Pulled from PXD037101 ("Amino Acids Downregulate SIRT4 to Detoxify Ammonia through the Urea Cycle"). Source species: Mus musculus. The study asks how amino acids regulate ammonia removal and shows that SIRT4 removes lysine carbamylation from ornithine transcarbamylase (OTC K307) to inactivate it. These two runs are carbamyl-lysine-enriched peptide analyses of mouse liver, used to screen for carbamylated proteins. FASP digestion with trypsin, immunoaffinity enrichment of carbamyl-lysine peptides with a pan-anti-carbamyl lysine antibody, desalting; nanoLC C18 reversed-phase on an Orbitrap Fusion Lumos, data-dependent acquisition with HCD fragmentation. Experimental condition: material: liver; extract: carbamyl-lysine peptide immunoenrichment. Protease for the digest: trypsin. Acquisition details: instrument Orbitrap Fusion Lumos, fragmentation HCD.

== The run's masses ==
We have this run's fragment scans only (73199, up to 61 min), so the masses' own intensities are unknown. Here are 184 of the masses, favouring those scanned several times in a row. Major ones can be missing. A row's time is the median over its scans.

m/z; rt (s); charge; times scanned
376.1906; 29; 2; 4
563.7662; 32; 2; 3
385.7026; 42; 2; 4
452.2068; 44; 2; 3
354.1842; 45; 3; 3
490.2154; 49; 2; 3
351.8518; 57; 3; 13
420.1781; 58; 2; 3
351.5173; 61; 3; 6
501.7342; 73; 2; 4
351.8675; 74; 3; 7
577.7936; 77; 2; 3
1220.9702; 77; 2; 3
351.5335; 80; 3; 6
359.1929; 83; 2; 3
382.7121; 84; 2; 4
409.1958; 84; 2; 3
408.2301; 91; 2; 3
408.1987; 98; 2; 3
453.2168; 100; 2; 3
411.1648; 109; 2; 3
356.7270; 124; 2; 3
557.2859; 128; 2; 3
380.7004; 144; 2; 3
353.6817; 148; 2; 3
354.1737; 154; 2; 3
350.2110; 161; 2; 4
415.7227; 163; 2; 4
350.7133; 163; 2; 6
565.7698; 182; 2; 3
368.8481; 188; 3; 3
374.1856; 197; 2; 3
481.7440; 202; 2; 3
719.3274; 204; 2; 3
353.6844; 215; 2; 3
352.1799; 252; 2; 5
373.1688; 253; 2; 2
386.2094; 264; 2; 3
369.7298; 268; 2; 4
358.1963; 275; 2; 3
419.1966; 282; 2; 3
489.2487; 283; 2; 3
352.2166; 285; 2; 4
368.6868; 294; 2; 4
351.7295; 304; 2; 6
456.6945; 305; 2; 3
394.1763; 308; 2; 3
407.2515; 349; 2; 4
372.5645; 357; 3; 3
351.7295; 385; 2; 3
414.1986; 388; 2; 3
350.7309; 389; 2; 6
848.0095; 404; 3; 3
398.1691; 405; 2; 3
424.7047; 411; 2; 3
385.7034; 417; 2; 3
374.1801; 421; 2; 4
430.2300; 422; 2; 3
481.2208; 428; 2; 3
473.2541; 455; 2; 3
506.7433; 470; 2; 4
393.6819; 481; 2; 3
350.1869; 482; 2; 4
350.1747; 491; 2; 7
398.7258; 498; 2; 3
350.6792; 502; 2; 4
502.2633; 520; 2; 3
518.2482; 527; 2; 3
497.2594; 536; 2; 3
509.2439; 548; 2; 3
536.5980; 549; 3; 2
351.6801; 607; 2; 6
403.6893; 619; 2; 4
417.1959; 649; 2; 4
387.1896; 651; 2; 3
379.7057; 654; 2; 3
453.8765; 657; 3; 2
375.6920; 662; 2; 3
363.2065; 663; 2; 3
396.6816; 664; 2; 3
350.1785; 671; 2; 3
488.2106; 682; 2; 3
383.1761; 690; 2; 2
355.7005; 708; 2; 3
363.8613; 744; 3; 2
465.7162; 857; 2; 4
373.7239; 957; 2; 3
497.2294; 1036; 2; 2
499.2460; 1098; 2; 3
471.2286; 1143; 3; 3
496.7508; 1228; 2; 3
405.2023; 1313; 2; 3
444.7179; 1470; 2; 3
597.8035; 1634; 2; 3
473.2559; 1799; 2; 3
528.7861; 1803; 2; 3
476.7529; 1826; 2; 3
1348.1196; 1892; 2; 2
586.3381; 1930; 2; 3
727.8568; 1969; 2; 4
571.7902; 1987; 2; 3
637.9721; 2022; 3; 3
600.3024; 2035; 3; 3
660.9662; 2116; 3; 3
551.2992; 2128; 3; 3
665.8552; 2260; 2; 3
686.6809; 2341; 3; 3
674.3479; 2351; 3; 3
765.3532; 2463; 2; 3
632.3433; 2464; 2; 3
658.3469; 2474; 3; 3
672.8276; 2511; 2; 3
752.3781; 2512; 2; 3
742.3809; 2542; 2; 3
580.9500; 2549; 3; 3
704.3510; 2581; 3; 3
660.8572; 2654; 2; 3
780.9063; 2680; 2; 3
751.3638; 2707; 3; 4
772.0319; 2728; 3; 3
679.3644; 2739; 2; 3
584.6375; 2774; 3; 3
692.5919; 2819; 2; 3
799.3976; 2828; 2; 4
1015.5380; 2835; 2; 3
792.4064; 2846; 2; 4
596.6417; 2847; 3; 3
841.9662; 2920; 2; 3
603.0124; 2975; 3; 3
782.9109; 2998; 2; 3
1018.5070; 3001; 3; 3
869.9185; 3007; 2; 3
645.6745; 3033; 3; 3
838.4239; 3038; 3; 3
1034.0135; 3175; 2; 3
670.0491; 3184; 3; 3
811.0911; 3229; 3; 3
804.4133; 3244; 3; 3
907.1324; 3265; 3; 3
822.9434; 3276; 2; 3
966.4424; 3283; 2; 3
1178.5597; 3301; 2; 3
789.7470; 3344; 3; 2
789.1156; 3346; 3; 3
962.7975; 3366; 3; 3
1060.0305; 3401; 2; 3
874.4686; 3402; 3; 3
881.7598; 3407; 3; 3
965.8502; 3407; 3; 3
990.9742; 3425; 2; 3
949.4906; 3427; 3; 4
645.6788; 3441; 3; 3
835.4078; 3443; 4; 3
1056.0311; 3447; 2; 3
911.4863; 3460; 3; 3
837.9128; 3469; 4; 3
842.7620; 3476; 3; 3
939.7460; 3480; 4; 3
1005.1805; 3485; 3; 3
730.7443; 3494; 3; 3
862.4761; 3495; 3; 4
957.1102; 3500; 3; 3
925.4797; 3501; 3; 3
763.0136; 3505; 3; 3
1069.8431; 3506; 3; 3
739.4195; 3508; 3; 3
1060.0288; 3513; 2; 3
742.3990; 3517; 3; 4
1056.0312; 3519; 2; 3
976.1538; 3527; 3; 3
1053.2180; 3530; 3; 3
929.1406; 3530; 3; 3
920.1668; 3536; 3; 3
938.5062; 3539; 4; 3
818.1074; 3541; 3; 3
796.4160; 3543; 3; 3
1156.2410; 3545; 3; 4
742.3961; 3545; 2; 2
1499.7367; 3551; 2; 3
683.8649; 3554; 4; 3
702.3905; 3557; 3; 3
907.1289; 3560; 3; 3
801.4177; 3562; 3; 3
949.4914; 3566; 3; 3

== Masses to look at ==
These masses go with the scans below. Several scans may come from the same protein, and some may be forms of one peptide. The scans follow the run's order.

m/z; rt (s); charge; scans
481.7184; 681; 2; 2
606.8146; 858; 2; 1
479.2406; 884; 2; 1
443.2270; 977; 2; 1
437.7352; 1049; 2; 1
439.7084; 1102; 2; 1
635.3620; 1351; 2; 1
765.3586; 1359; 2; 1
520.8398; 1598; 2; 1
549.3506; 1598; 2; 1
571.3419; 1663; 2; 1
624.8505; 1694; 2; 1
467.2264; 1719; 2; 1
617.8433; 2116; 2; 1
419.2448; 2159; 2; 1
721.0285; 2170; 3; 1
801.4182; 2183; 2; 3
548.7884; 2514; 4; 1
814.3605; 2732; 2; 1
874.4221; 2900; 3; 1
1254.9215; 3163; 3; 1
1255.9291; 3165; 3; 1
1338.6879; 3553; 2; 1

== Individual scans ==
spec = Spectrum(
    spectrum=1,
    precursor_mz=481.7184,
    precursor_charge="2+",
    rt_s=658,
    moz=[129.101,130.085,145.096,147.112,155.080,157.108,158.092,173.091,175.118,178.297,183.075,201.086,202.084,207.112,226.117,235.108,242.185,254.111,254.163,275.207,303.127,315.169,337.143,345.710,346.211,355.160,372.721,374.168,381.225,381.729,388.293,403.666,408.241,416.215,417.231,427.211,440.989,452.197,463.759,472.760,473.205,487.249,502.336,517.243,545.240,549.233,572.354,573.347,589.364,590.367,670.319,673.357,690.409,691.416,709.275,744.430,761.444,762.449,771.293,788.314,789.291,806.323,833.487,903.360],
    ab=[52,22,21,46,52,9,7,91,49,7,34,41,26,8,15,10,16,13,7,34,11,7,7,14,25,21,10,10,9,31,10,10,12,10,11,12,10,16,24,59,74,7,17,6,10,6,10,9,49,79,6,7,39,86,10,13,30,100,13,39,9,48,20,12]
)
Suggested sequence: RPC[+57.0215]MQDR
Assignment confidence: 95%
Ions assigned: y1 +R = 175.118; y5 = 709.275; y6 +P = 806.323; y6(2+) = 403.666; b2 +RP = 254.163; b4 +C[+57.0215]M = 545.240; b5(2+) +Q = 337.143; b6 +D = 788.314; y1-18 = 157.108; y1-17 = 158.092; y6-17 = 789.291; b6-17 = 771.293; parent-17(2+) = 473.205
Another precursor seems to contribute: EAATSNLKK, charge 2, m/z 481.27; its peaks: y1 = 147.112; b2 = 201.086; y2 = 275.207; y4 = 502.336; y5 = 589.364; y6 = 690.409; y7 = 761.444

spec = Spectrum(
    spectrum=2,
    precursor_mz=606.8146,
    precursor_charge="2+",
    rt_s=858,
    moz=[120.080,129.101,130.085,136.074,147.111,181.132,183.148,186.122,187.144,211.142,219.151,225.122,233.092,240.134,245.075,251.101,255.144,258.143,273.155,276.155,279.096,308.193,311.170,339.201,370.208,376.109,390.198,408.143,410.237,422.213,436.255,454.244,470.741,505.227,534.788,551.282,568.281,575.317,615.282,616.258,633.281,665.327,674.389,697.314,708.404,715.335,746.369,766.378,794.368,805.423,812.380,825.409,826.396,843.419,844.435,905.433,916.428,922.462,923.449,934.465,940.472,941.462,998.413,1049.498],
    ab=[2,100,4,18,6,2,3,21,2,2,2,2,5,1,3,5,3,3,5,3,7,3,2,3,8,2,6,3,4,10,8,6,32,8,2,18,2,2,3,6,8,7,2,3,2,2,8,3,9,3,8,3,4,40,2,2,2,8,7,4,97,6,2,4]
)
Suggested sequence: SGKPPLQN[+0.9840]NEK
Assignment confidence: 98%
Ions assigned: y1 +K = 147.111; y2 +E = 276.155; y3 +N = 390.198; y4 +N[+0.9840] = 505.227; y5 +Q = 633.281; y6 +L = 746.369; y7 +P = 843.419; y7(2+) = 422.213; y8 +P = 940.472; y8(2+) = 470.741; y9(2+) +K = 534.788; b3 +SGK = 273.155; b4 +P = 370.208; b7 +PLQ = 708.404; y1-18 = 129.101; y1-17 = 130.085; y2-18 = 258.143; y5-17 = 616.258; y7-18 = 825.409; y7-17 = 826.396; y8-18 = 922.462; y8-17 = 923.449; b3-18 = 255.144; b8-18 = 805.423; b10-17 = 1049.498; PL-28 internal = 183.148; GK internal = 186.122; PL internal = 211.142; PLQ internal = 339.201; PPLQ internal = 436.255; PPLQN[+0.9840] internal = 551.282; PPLQN[+0.9840]N internal = 665.327; PLQN[+0.9840]NE internal = 697.314

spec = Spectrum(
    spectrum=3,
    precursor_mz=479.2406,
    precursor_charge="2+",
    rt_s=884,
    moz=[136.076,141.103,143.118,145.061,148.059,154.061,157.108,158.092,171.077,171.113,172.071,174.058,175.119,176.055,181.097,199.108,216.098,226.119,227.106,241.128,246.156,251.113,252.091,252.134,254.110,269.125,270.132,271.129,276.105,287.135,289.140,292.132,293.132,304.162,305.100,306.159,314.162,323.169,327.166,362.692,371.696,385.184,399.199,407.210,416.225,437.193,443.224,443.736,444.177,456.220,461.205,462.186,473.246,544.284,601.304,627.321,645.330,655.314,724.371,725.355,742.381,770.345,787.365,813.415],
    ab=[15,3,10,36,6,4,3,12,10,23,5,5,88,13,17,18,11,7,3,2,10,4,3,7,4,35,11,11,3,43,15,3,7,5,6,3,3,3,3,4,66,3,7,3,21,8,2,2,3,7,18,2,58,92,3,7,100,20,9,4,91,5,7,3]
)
Suggested sequence: SGAPTAGPGSR
Assignment confidence: 99%
Ions assigned: y1 +R = 175.119; y4 +PGS = 416.225; y5 +G = 473.246; y6 +A = 544.284; y7 +T = 645.330; y7(2+) = 323.169; y8 +P = 742.381; y8(2+) = 371.696; y9 +A = 813.415; y9(2+) = 407.210; b2 +SG = 145.061; b3 +A = 216.098; y1-18 = 157.108; y1-17 = 158.092; y4-17 = 399.199; y5-17 = 456.220; y7-18 = 627.321; y7-18(2+) = 314.162; y8-18 = 724.371; y8-17 = 725.355; y8-18(2+) = 362.692; PT-28 internal = 171.113; PT-18 internal = 181.097; PT internal = 199.108; GAP internal = 226.119; GAPT internal = 327.166

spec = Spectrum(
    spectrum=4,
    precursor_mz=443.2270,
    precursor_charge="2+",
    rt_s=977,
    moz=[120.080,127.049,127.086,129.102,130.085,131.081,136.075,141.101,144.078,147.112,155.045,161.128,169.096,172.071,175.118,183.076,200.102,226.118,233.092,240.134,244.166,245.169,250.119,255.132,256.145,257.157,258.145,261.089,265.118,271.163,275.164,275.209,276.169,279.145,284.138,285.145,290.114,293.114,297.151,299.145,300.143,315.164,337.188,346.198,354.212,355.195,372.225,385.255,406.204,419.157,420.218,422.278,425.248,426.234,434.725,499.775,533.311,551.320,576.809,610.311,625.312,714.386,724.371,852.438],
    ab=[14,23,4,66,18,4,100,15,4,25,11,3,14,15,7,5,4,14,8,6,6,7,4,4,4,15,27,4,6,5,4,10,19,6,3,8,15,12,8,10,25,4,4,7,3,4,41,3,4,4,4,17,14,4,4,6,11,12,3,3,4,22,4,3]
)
Suggested sequence: GNYEFKK
Assignment confidence: 95%
Ions assigned: y1 +K = 147.112; y2 +K = 275.209; y3 +F = 422.278; y4 +E = 551.320; y5 +Y = 714.386; b2 +GN = 172.071; y1-18 = 129.102; y1-17 = 130.085; y4-18 = 533.311; y6-17(2+) = 406.204; b2-17 = 155.045; a2 = 144.078; imm F = 120.080; imm Y = 136.075

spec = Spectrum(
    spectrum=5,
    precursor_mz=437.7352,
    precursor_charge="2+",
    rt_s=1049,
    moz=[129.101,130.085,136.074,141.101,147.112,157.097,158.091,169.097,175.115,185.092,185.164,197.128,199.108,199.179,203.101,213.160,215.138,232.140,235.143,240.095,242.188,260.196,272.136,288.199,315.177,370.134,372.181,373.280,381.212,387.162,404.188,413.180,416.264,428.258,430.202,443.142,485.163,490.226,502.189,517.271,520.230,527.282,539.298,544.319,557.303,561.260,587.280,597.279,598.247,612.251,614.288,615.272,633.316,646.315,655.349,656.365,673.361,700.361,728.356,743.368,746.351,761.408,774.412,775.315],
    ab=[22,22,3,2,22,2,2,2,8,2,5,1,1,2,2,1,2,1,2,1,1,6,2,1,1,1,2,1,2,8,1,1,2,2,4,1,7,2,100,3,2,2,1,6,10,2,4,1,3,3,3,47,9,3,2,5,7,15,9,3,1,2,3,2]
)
Suggested sequence: RDDDIIK
Assignment confidence: 98%
Ions assigned: y1 +K = 147.112; y2 +I = 260.196; y3 +I = 373.280; b2 +RD = 272.136; b3 +D = 387.162; b4 +D = 502.189; b5 +I = 615.272; b6 +I = 728.356; y1-18 = 129.101; y1-17 = 130.085; y2-18 = 242.188; b3-17 = 370.134; b4-17 = 485.163; b5-17 = 598.247; a5 = 587.280; a6 = 700.361

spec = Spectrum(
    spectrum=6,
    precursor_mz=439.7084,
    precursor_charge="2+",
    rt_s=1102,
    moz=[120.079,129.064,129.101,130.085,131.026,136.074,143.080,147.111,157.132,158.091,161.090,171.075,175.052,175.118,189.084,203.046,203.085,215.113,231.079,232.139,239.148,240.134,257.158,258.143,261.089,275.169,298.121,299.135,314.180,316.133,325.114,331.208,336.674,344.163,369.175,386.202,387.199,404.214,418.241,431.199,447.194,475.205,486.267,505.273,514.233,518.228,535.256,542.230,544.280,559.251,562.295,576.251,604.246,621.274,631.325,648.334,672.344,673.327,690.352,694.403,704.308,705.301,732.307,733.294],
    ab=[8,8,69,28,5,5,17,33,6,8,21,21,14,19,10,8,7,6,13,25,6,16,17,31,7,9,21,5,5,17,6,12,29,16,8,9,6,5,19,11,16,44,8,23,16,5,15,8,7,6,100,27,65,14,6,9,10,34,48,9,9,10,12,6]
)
Suggested sequence: M[+15.9949]T[-18.0106]IMEQK
Assignment confidence: 90%
Ions assigned: y1 +K = 147.111; y2 +Q = 275.169; y3 +E = 404.214; y4 +M = 535.256; y5 +I = 648.334; b2 +M[+15.9949]T[-18.0106] = 231.079; b3 +I = 344.163; b4 +M = 475.205; b5 +E = 604.246; b6 +Q = 732.307; y1-18 = 129.101; y1-17 = 130.085; y2-18 = 257.158; y2-17 = 258.143; y3-18 = 386.202; y4-17 = 518.228; a2 = 203.085; a5 = 576.251; a6 = 704.308; parent-17(2+) = 431.199

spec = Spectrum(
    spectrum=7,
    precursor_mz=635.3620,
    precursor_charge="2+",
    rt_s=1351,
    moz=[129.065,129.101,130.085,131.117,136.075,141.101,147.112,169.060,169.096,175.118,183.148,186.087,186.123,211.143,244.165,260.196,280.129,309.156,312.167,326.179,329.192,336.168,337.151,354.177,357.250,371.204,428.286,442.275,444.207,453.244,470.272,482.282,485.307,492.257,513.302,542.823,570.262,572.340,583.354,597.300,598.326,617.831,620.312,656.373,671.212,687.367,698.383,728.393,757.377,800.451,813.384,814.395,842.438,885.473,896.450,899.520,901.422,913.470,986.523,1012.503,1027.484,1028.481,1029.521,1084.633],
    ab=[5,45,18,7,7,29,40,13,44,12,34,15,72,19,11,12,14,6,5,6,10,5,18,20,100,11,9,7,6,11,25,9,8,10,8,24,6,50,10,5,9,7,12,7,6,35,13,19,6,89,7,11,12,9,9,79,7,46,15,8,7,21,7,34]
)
Suggested sequence: GQK[+57.0215]VLDSGAPIK
Assignment confidence: 90%
Ions assigned: y1 +K = 147.112; y2 +I = 260.196; y3 +P = 357.250; y4 +A = 428.286; y5 +G = 485.307; y6 +S = 572.340; y7 +D = 687.367; y8 +L = 800.451; y9 +V = 899.520; y10 +K[+57.0215] = 1084.633; y10(2+) = 542.823; b2 +GQ = 186.087; b3 +K[+57.0215] = 371.204; b4 +V = 470.272; b5 +L = 583.354; b6 +D = 698.383; b8 +SG = 842.438; b9 +A = 913.470; y1-18 = 129.101; y1-17 = 130.085; b2-17 = 169.060; b3-17 = 354.177; b4-17 = 453.244; b9-17 = 896.450; a4 = 442.275; a9 = 885.473; GA internal = 129.065; AP-28 internal = 141.101; AP internal = 169.096; PI-28 internal = 183.148; PI internal = 211.143; K[+57.0215]VLD internal = 513.302

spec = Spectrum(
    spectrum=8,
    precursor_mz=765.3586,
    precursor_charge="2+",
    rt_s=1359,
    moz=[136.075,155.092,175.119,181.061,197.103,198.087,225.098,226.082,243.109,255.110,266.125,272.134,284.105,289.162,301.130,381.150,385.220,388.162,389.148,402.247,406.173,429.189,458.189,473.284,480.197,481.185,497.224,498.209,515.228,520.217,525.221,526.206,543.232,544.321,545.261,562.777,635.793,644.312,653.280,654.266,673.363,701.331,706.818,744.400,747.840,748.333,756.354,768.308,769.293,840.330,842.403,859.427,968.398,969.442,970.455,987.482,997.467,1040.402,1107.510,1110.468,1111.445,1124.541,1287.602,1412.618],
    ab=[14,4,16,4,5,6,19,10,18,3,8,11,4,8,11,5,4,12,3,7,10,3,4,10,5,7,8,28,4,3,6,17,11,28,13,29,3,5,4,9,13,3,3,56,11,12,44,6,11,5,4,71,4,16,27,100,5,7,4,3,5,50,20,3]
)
Suggested sequence: QNYHQDAEAAINR
Assignment confidence: 99%
Ions assigned: y1 +R = 175.119; y2 +N = 289.162; y3 +I = 402.247; y4 +A = 473.284; y5 +A = 544.321; y6 +E = 673.363; y7 +A = 744.400; y8 +D = 859.427; y9 +Q = 987.482; y10 +H = 1124.541; y10(2+) = 562.777; y11 +Y = 1287.602; y11(2+) = 644.312; y12(2+) +N = 701.331; b2 +QN = 243.109; b3 +Y = 406.173; b4 +H = 543.232; y2-17 = 272.134; y3-17 = 385.220; y8-17 = 842.403; y9-17 = 970.455; y10-17 = 1107.510; y11-17(2+) = 635.793; b2-18 = 225.098; b2-17 = 226.082; b3-18 = 388.162; b3-17 = 389.148; b4-18 = 525.221; b4-17 = 526.206; b5-18 = 653.280; b5-17 = 654.266; b6-18 = 768.308; b6-17 = 769.293; b7-17 = 840.330; b8-18 = 968.398; b9-17 = 1040.402; b9-18(2+) = 520.217; b10-18 = 1110.468; b10-17 = 1111.445; parent-18(2+) = 756.354; HQ internal = 266.125; YH internal = 301.130; HQD internal = 381.150; YHQ internal = 429.189; imm Y = 136.075

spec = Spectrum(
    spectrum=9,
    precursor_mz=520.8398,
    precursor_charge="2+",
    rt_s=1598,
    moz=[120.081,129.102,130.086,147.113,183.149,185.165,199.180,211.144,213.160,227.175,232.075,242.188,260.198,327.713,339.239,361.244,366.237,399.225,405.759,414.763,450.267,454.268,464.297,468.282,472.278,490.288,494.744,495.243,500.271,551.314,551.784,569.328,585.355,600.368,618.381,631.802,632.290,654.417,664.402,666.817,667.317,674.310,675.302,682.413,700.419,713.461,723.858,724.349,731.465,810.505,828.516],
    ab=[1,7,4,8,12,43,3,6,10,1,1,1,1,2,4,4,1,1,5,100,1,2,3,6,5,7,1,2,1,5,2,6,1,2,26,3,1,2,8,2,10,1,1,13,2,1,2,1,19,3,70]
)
Suggested sequence: LVPLKETIK
Assignment confidence: 99%
Ions assigned: y1 +K = 147.113; y2 +I = 260.198; y3 +T = 361.244; y4 +E = 490.288; y5 +K = 618.381; y6 +L = 731.465; y6(2+) = 366.237; y7 +P = 828.516; y7(2+) = 414.763; y8(2+) +V = 464.297; b2 +LV = 213.160; y1-18 = 129.102; y1-17 = 130.086; y2-18 = 242.188; y4-18 = 472.278; y5-18 = 600.368; y6-18 = 713.461; y7-18 = 810.505; y7-18(2+) = 405.759; a2 = 185.165; PL-28 internal = 183.149; PL internal = 211.144; PLK internal = 339.239; PLKE internal = 468.282; PLKET internal = 569.328; PLKETI internal = 682.413

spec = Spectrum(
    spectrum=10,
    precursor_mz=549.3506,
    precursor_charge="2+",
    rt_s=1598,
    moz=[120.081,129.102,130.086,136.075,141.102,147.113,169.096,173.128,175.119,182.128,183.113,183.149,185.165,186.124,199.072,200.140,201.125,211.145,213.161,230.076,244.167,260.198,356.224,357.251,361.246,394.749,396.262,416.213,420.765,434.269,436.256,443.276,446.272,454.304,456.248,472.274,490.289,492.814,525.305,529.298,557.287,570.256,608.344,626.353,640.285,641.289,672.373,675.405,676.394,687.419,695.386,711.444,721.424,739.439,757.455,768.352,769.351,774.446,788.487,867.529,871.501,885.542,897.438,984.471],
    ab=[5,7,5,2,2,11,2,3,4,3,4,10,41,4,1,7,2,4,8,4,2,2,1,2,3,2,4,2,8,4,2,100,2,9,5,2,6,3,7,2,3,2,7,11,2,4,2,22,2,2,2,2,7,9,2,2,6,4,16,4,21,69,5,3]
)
Against scan 9, the neutral mass is about 57.02 Da heavier. Recurring here: that scan's b2, y1, y2, y3 and y4. Moved by the same mass, divided by the ion's charge: scan 9's y5 to 675.405, y6 to 788.487, y6(2+) to 394.749, y7 to 885.542, y7(2+) to 443.276.
Suggested sequence: LVPLK[+57.0215]ETIK
Assignment confidence: 75%
Could also be: anything else (prob. 25%)
Ions assigned: y1 +K = 147.113; y2 +I = 260.198; y3 +T = 361.246; y4 +E = 490.289; y5 +K[+57.0215] = 675.405; y6 +L = 788.487; y6(2+) = 394.749; y7 +P = 885.542; y7(2+) = 443.276; y8(2+) +V = 492.814; b2 +LV = 213.161; y1-18 = 129.102; y1-17 = 130.086; y4-18 = 472.274; y7-18 = 867.529; y7-18(2+) = 434.269; a2 = 185.165; PL-28 internal = 183.149; PL internal = 211.145; PLK[+57.0215] internal = 396.262; K[+57.0215]ET internal = 416.213; PLK[+57.0215]E internal = 525.305; LK[+57.0215]ET internal = 529.298; PLK[+57.0215]ET internal = 626.353; PLK[+57.0215]ETI internal = 739.439

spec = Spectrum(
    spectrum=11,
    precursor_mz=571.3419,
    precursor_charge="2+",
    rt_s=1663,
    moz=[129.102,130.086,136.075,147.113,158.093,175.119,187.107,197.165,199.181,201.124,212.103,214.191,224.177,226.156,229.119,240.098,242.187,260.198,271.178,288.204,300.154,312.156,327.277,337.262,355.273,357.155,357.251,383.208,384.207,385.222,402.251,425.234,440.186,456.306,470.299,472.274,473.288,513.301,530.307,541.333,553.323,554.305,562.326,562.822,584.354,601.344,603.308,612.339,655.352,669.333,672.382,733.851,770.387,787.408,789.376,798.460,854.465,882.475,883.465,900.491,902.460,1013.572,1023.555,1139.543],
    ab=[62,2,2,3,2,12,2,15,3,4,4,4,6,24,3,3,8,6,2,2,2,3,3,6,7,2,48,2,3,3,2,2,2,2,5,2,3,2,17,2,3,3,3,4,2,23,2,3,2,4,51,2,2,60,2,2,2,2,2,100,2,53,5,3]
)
Suggested sequence: KLLDAAGANLR
Assignment confidence: 90%
Ions assigned: y1 +R = 175.119; y2 +L = 288.204; y3 +N = 402.251; y4 +A = 473.288; y5 +G = 530.307; y6 +A = 601.344; y7 +A = 672.382; y8 +D = 787.408; y9 +L = 900.491; y10 +L = 1013.572; b2 +KL = 242.187; b3 +L = 355.273; b4 +D = 470.299; b5 +A = 541.333; y1-17 = 158.093; y2-17 = 271.178; y3-17 = 385.222; y7-17 = 655.352; y8-17 = 770.387; y9-18 = 882.475; y9-17 = 883.465; b2-18 = 224.177; b3-18 = 337.262; a2 = 214.191; a3 = 327.277; parent-17(2+) = 562.822; LD-28 internal = 201.124; LD internal = 229.119; LDA internal = 300.154

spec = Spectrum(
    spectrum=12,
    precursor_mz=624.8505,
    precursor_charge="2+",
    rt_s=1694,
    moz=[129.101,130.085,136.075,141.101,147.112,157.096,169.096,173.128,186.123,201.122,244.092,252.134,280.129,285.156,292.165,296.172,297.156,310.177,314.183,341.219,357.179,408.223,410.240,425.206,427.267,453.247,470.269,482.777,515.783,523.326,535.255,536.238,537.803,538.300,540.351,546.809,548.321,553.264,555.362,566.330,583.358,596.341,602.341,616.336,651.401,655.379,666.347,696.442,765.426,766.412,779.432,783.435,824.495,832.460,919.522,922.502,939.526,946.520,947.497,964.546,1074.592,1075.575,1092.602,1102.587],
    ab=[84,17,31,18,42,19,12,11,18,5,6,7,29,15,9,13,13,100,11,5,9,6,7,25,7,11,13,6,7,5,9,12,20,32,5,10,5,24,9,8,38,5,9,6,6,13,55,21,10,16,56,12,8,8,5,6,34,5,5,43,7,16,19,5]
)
Suggested sequence: GVQK[+57.0215]ILQDYK
Assignment confidence: 90%
Ions assigned: y1 +K = 147.112; y2 +Y = 310.177; y3 +D = 425.206; y4 +Q = 553.264; y5 +L = 666.347; y6 +I = 779.432; y7 +K[+57.0215] = 964.546; y7(2+) = 482.777; y8 +Q = 1092.602; y8(2+) = 546.809; y9(2+) +V = 596.341; b2 +GV = 157.096; b3 +Q = 285.156; b4 +K[+57.0215] = 470.269; b5 +I = 583.358; b6 +L = 696.442; b7 +Q = 824.495; b8 +D = 939.526; b9 +Y = 1102.587; y1-17 = 130.085; y2-18 = 292.165; y4-18 = 535.255; y4-17 = 536.238; y8-18 = 1074.592; y8-17 = 1075.575; y8-18(2+) = 537.803; y8-17(2+) = 538.300; b4-17 = 453.247; b5-17 = 566.330; b8-17 = 922.502; a2 = 129.101; a5 = 555.362; parent-17(2+) = 616.336; QD internal = 244.092; QK[+57.0215] internal = 314.183; LQD internal = 357.179; QK[+57.0215]I internal = 427.267; QK[+57.0215]IL internal = 540.351; imm Y = 136.075

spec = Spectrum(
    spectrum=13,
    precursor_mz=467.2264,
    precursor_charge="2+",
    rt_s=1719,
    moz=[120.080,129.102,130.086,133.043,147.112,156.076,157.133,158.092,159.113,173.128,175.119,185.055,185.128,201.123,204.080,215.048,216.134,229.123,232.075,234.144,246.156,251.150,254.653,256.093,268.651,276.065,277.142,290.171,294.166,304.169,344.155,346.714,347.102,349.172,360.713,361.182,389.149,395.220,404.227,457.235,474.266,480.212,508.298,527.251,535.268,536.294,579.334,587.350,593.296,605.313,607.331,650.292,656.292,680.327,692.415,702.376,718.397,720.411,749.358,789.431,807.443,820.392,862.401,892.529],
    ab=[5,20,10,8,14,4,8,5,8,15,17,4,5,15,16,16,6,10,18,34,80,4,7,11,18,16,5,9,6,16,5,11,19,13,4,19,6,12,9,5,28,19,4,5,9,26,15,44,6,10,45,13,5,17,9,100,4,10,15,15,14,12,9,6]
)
Suggested sequence: AC[+57.0215]DLLDAR
Assignment confidence: 99%
Ions assigned: y1 +R = 175.119; y2 +A = 246.156; y3 +D = 361.182; y4 +L = 474.266; y5 +L = 587.350; y6 +D = 702.376; y7 +C[+57.0215] = 862.401; b2 +AC[+57.0215] = 232.075; b3 +D = 347.102; y1-17 = 158.092; y3-17 = 344.155; y4-17 = 457.235; y4-17(2+) = 229.123; a2 = 204.080; C[+57.0215]DL internal = 389.149; imm C(cam) = 133.043

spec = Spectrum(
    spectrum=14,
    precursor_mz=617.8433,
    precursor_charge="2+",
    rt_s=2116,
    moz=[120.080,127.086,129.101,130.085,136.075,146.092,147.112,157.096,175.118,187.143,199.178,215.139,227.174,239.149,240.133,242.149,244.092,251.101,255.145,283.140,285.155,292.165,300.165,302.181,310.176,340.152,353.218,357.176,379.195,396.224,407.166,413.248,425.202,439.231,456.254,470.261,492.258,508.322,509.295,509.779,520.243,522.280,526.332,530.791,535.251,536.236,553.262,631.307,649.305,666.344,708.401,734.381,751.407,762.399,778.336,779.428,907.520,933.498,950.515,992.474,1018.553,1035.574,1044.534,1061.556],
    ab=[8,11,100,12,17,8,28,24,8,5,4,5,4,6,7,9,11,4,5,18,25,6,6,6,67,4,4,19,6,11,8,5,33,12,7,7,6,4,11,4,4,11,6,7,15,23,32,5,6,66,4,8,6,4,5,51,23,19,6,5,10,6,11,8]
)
Against scan 12, this peptide measures about 14.01 Da lighter. Shared peaks include that scan's b2, b3, y1, y2, y3, y4, y5 and y6. Shifted by that mass: scan 12's b4 to 456.254.
Suggested sequence: GVQK[+43.0058]ILQDYK
Assignment confidence: 90%
Ions assigned: y1 +K = 147.112; y2 +Y = 310.176; y3 +D = 425.202; y4 +Q = 553.262; y5 +L = 666.344; y6 +I = 779.428; b2 +GV = 157.096; b3 +Q = 285.155; b4 +K[+43.0058] = 456.254; y1-17 = 130.085; y2-18 = 292.165; y4-18 = 535.251; y4-17 = 536.236; y6-17 = 762.399; y7-17 = 933.498; y8-17 = 1061.556; y8-18(2+) = 530.791; b4-17 = 439.231; a2 = 129.101; IL-28 internal = 199.178; IL internal = 227.174; LQ internal = 242.149; QD internal = 244.092; QK[+43.0058] internal = 300.165; LQD internal = 357.176; QK[+43.0058]I internal = 413.248; ILQD internal = 470.261; QK[+43.0058]IL internal = 526.332; imm Y = 136.075

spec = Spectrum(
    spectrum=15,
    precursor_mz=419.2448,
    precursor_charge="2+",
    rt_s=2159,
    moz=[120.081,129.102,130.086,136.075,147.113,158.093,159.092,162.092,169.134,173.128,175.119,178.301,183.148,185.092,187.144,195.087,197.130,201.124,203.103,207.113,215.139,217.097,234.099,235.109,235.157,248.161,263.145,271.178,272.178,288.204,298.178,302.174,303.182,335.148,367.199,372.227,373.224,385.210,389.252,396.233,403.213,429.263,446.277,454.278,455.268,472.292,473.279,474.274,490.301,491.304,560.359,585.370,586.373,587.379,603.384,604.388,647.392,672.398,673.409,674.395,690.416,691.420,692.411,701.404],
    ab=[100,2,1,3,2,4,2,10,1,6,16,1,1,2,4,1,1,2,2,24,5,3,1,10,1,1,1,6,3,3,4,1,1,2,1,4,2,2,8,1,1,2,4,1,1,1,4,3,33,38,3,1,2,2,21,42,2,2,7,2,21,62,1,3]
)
Suggested sequence: FSITTLR
Assignment confidence: 50%
Could also be: FSLTTLR (prob. 50%)
Ions assigned for the first candidate: y1 +R = 175.119; y2 +L = 288.204; y3 +T = 389.252; y4 +T = 490.301; y5 +I = 603.384; y6 +S = 690.416; b2 +FS = 235.109; y1-17 = 158.093; y2-17 = 271.178; y3-17 = 372.227; y4-18 = 472.292; y4-17 = 473.279; y5-18 = 585.370; b2-18 = 217.097; a2 = 207.113; SI-28 internal = 173.128; TT-18 internal = 185.092; IT-28 internal = 187.144; IT-18 internal = 197.130; SI internal = 201.124; TT internal = 203.103; IT internal = 215.139; SIT internal = 302.174; imm F = 120.081

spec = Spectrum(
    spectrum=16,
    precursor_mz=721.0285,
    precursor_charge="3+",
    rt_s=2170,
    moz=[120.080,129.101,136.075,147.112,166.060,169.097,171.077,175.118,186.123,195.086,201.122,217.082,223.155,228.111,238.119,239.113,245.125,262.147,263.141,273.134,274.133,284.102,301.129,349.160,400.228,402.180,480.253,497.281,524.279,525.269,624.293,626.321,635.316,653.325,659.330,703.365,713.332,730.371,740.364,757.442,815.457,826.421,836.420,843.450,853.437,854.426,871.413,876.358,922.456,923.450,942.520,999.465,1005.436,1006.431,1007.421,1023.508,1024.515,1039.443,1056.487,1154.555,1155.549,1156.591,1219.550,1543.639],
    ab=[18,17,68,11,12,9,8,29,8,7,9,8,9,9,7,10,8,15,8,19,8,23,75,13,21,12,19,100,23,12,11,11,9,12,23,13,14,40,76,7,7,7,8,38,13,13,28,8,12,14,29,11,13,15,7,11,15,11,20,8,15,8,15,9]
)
Suggested sequence: DATSK[+57.0215]VALVYGQMNEPPGAR
Assignment confidence: 65%
Could also be: [+57.0215]-DATSKVALVYGQMNEPPGAR (prob. 10%); anything else (prob. 25%)
Ions assigned for the first candidate: y1 +R = 175.118; y4 +PGA = 400.228; y5 +P = 497.281; y6 +E = 626.321; y7 +N = 740.364; y8 +M = 871.413; y9 +Q = 999.465; y10 +G = 1056.487; y11 +Y = 1219.550; y19(2+) = 1023.508; b6 = 659.330; b7 +A = 730.371; b8 +L = 843.450; b9 +V = 942.520; y5-17 = 480.253; y10-17 = 1039.443; b7-17 = 713.332; b8-17 = 826.421; a8 = 815.457; imm Y = 136.075

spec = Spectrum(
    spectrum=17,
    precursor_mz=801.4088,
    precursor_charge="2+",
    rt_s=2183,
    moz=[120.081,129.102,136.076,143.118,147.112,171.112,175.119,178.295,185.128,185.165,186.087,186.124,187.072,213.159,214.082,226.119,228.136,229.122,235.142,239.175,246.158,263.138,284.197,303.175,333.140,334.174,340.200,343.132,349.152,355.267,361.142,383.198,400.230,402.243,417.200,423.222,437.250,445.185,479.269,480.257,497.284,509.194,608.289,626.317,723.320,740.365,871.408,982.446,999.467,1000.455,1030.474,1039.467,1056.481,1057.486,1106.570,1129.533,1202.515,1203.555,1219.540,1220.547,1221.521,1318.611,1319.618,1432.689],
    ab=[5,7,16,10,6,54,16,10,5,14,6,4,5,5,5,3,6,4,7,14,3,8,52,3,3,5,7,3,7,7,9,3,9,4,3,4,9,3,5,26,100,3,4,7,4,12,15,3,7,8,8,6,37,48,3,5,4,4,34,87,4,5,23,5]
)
Suggested sequence: VALVYGQMNEPPGAR
Assignment confidence: 99%
Ions assigned: y1 +R = 175.119; y2 +A = 246.158; y3 +G = 303.175; y4 +P = 400.230; y5 +P = 497.284; y6 +E = 626.317; y7 +N = 740.365; y8 +M = 871.408; y9 +Q = 999.467; y10 +G = 1056.481; y11 +Y = 1219.540; y12 +V = 1318.611; b2 +VA = 171.112; b3 +L = 284.197; y4-17 = 383.198; y5-17 = 480.257; y9-17 = 982.446; y10-17 = 1039.467; y11-17 = 1202.515; a2 = 143.118; AL internal = 185.128; LV-28 internal = 185.165; GQ internal = 186.087; LV internal = 213.159; PGA internal = 226.119; VY-28 internal = 235.142; VY internal = 263.138; YGQ internal = 349.152; imm Y = 136.076; y10 isotope = 1057.486

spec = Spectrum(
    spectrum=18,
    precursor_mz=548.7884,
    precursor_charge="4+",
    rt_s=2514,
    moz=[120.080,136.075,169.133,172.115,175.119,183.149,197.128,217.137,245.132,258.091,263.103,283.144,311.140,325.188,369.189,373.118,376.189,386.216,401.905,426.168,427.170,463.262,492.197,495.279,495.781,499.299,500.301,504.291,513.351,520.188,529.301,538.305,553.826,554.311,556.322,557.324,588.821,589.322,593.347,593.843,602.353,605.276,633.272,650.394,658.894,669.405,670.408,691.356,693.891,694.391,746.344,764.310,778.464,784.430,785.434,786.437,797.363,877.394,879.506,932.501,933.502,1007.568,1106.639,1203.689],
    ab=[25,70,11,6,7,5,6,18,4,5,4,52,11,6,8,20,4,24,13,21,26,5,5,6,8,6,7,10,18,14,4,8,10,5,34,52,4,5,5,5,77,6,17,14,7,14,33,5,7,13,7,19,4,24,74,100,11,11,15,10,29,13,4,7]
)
Suggested sequence: not identified
Seems to contain ions of: YFDLGLPNR, charge 2, m/z 547.79; its peaks: y1 = 175.119; b2 = 311.140; y3 = 386.216; b3 = 426.168; y4 = 499.299; y5 = 556.322; y6 = 669.405; y7 = 784.430

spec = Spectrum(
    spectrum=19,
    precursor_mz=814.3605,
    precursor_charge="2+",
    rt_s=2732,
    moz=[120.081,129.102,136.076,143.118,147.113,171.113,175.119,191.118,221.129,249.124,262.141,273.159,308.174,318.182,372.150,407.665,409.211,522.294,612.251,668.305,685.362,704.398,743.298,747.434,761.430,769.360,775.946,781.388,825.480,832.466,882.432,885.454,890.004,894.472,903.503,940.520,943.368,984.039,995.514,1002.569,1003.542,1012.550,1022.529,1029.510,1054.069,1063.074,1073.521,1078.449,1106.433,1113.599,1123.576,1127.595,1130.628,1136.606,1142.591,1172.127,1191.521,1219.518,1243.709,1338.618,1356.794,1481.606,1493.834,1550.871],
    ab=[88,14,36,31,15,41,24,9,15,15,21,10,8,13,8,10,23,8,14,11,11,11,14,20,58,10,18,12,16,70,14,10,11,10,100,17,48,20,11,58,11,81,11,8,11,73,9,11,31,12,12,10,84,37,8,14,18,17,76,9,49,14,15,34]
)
Suggested sequence: MGAP[+15.9949]E[-18.0106]AGMAEYLFDK
Assignment confidence: 35%
Could also be: M[+15.9949]GAPE[-18.0106]AGMAEYLFDK (prob. 35%); MGAPE[-18.0106]AGM[+15.9949]AEYLFDK (prob. 15%); anything else (prob. 15%)
Ions assigned for the first candidate: y1 +K = 147.113; y2 +D = 262.141; y3 +F = 409.211; y4 +L = 522.294; y5 +Y = 685.362; b7 = 612.251; b10 +MAE = 943.368; b11 +Y = 1106.433; b12 +L = 1219.518; b14 +FD = 1481.606; y1-18 = 129.102; a12 = 1191.521; imm F = 120.081; imm Y = 136.076

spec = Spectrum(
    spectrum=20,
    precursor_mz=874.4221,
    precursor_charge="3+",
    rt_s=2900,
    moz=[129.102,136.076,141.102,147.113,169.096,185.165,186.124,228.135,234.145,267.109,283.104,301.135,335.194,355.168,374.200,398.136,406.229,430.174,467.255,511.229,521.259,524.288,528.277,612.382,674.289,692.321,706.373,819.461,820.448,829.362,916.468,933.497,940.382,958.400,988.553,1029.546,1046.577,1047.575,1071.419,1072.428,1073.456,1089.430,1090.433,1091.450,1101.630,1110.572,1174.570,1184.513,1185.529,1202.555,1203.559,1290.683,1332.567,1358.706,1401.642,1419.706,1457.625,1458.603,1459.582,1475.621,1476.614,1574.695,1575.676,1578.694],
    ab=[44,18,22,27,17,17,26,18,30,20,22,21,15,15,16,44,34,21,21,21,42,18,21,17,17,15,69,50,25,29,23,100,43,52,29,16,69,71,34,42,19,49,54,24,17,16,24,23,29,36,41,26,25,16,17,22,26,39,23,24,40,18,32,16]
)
Suggested sequence: EGNDLYHEMIESGVINLK[+58.0055]DATSK
Assignment confidence: 75%
Could also be: anything else (prob. 25%)
Ions assigned: y1 +K = 147.113; y2 +S = 234.145; y3 +T = 335.194; y4 +A = 406.229; y5 +D = 521.259; y7 +LK[+58.0055] = 820.448; y9 +IN = 1047.575; y9(2+) = 524.288; y12 +SGV = 1290.683; y13 +E = 1419.706; b7 = 829.362; b8 +E = 958.400; b9 +M = 1089.430; b13 = 1475.621; b14 +V = 1574.695; y1-18 = 129.102; y8-18 = 916.468; y9-18 = 1029.546; b3-18 = 283.104; b4-18 = 398.136; b6-18 = 674.289; b8-18 = 940.382; b9-18 = 1071.419; b10-18 = 1184.513; b13-18 = 1457.625; b13-17 = 1458.603; b21-18(2+) = 1185.529; IN internal = 228.135; HE internal = 267.109; YHE internal = 430.174; imm Y = 136.076; b9-18 isotope = 1072.428; b9 isotope = 1090.433; b13 isotope = 1476.614

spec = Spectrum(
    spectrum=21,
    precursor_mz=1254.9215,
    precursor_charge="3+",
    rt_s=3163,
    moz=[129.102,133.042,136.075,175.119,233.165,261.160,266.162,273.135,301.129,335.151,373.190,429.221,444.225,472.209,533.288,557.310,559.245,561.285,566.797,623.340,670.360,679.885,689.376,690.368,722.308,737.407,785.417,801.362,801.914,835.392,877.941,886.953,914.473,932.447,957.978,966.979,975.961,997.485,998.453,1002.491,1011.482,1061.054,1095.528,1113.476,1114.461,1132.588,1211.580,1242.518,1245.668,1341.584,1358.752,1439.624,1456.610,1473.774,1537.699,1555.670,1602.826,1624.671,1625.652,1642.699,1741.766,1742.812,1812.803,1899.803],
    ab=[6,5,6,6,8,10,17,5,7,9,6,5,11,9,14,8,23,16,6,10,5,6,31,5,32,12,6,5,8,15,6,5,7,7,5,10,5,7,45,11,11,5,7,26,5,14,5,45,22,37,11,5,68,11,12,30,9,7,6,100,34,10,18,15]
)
Suggested sequence: LFYHKPQFAILDEC[+57.0215]TSAVSVDVEDYIYSHC[+57.0215]R
Assignment confidence: 99%
Ions assigned: y1 +R = 175.119; y2 +C[+57.0215] = 335.151; y3 +H = 472.209; y4 +S = 559.245; y5 +Y = 722.308; y6 +I = 835.392; y7 +Y = 998.453; y8 +D = 1113.476; y9 +E = 1242.518; y10 +V = 1341.584; y11 +D = 1456.610; y12 +V = 1555.670; y13 +S = 1642.699; y14 +V = 1741.766; y15 +A = 1812.803; y26(2+) = 1537.699; b2 +LF = 261.160; b4 +YH = 561.285; b5 +K = 689.376; b7 +PQ = 914.473; b9 +FA = 1132.588; b9(2+) = 566.797; b10 +I = 1245.668; b10(2+) = 623.340; b11 +L = 1358.752; b11(2+) = 679.885; b12 +D = 1473.774; b12(2+) = 737.407; b13 +E = 1602.826; b13(2+) = 801.914; b15(2+) +C[+57.0215]T = 932.447; b16(2+) +S = 975.961; b17(2+) +A = 1011.482; b21(2+) = 1211.580; y29-18(2+) = 1742.812; b16-18(2+) = 966.979; b17-18(2+) = 1002.491; b19-18(2+) = 1095.528; a2 = 233.165; a4 = 533.288; HK internal = 266.162; YH-28 internal = 273.135; YH internal = 301.129; YHK internal = 429.221; PQFA internal = 444.225; PQFAI internal = 557.310; imm C(cam) = 133.042; imm Y = 136.075

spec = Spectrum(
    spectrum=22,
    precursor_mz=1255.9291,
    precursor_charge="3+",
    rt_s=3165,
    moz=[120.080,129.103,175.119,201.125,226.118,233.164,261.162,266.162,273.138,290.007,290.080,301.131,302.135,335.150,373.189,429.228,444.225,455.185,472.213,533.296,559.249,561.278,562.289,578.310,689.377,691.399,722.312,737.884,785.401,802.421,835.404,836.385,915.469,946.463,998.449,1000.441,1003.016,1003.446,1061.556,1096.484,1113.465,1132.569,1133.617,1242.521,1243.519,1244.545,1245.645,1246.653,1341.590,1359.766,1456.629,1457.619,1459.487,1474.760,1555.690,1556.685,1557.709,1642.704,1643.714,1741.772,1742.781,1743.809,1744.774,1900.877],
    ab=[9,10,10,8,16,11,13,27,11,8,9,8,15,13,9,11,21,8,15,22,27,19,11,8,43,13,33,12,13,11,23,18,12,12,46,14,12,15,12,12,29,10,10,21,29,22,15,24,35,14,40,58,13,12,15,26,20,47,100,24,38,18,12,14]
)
Suggested sequence: LFYHKPQ[+0.9840]FAILDEC[+57.0215]TSAVSVDVEDYIYSHC[+57.0215]R at M+2
Assignment confidence: 75%
Could also be: LFYHKPQFAILDEC[+57.0215]TSAVSVDVEDYIYSHC[+57.0215]R at M+3 (prob. 15%)
Ions assigned for the first candidate: y1 +R = 175.119; y2 +C[+57.0215] = 335.150; y3 +H = 472.213; y4 +S = 559.249; y5 +Y = 722.312; y6 +I = 835.404; y7 +Y = 998.449; y8 +D = 1113.465; y9 +E = 1242.521; y10 +V = 1341.590; y11 +D = 1456.629; y12 +V = 1555.690; y13 +S = 1642.704; y14 +V = 1741.772; b2 +LF = 261.162; b4 +YH = 561.278; b5 +K = 689.377; b7 +PQ[+0.9840] = 915.469; b10 +FAI = 1246.653; b11 +L = 1359.766; b12 +D = 1474.760; b12(2+) = 737.884; b13(2+) +E = 802.421; y3-17 = 455.185; y29-17(2+) = 1743.809; a2 = 233.164; HK internal = 266.162; EC[+57.0215] internal = 290.080; YH internal = 301.131; SVD internal = 302.135; YHK internal = 429.228; imm F = 120.080; y9 isotope = 1243.519; y12 isotope = 1556.685; y13 isotope = 1643.714; y14 isotope = 1742.781

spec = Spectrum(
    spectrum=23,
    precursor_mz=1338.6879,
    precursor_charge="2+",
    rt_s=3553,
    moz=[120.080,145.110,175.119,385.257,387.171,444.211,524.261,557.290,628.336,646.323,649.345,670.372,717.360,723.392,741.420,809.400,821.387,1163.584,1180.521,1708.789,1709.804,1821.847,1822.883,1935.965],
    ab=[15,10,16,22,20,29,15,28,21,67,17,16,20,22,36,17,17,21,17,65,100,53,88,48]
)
Suggested sequence: unidentified

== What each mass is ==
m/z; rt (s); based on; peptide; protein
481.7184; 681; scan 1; RPC[+57.0215]MQDR; Cyp2c50 (or a close relative)
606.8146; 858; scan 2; SGKPPLQN[+0.9840]NEK; Abcd3
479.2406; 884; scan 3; SGAPTAGPGSR; Cct4
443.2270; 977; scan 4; GNYEFKK; Abcd3
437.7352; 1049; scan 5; RDDDIIK; Ldah
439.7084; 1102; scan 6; M[+15.9949]T[-18.0106]IMEQK; Abcd3
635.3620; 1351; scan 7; GQK[+57.0215]VLDSGAPIK; Atp5f1b
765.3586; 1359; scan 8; QNYHQDAEAAINR; Fth1
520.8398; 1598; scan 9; LVPLKETIK; Atp5f1b
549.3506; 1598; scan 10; LVPLK[+57.0215]ETIK (uncertain); Atp5f1b, if the peptide is right
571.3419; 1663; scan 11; KLLDAAGANLR; Grhpr
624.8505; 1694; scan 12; GVQK[+57.0215]ILQDYK; Atp5f1b
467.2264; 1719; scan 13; AC[+57.0215]DLLDAR; Akr1b7
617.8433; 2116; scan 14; GVQK[+43.0058]ILQDYK; Atp5f1b
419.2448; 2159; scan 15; FSITTLR (I or L uncertain); Cyp2c50 (or a close relative)
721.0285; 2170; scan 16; DATSK[+57.0215]VALVYGQMNEPPGAR (uncertain); Atp5f1b, if the peptide is right
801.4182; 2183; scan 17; VALVYGQMNEPPGAR; Atp5f1b
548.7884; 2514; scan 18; unlabelled; -
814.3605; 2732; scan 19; MGAP[+15.9949]E[-18.0106]AGMAEYLFDK (site uncertain); Fth1
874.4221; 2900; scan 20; EGNDLYHEMIESGVINLK[+58.0055]DATSK (uncertain); Atp5f1b, if the peptide is right
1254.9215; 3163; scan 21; LFYHKPQFAILDEC[+57.0215]TSAVSVDVEDYIYSHC[+57.0215]R; Abcd3
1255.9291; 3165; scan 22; LFYHKPQ[+0.9840]FAILDEC[+57.0215]TSAVSVDVEDYIYSHC[+57.0215]R at M+2 (uncertain); Abcd3
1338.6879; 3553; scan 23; unlabelled; -

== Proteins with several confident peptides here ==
- Scans 1 and 15: 2 peptides of Cytochrome P450 2C50 (Cyp2c50, Q91X77). These scans cover residues 126-132 and 336-342 of its 490 residues. Each could also come from a close relative.
- Scans 2, 4, 6, 21 and 22: 4 peptides of ATP-binding cassette sub-family D member 3 (Abcd3, P55096). These scans cover residues 40-50, 254-260, 584-614 and 643-649 of its 659 residues.
- Scans 7, 9, 12, 14 and 17: 4 peptides of ATP synthase F(1) complex catalytic subunit beta, mitochondrial (Atp5f1b, P56480). These scans cover residues 122-133, 265-279, 423-432 and 481-489 of its 529 residues. Scans 10, 16 and 20 may belong here too.
- Scans 8 and 19: 2 peptides of Ferritin heavy chain (Fth1, P09528). These scans cover residues 11-23 and 159-173 of its 182 residues.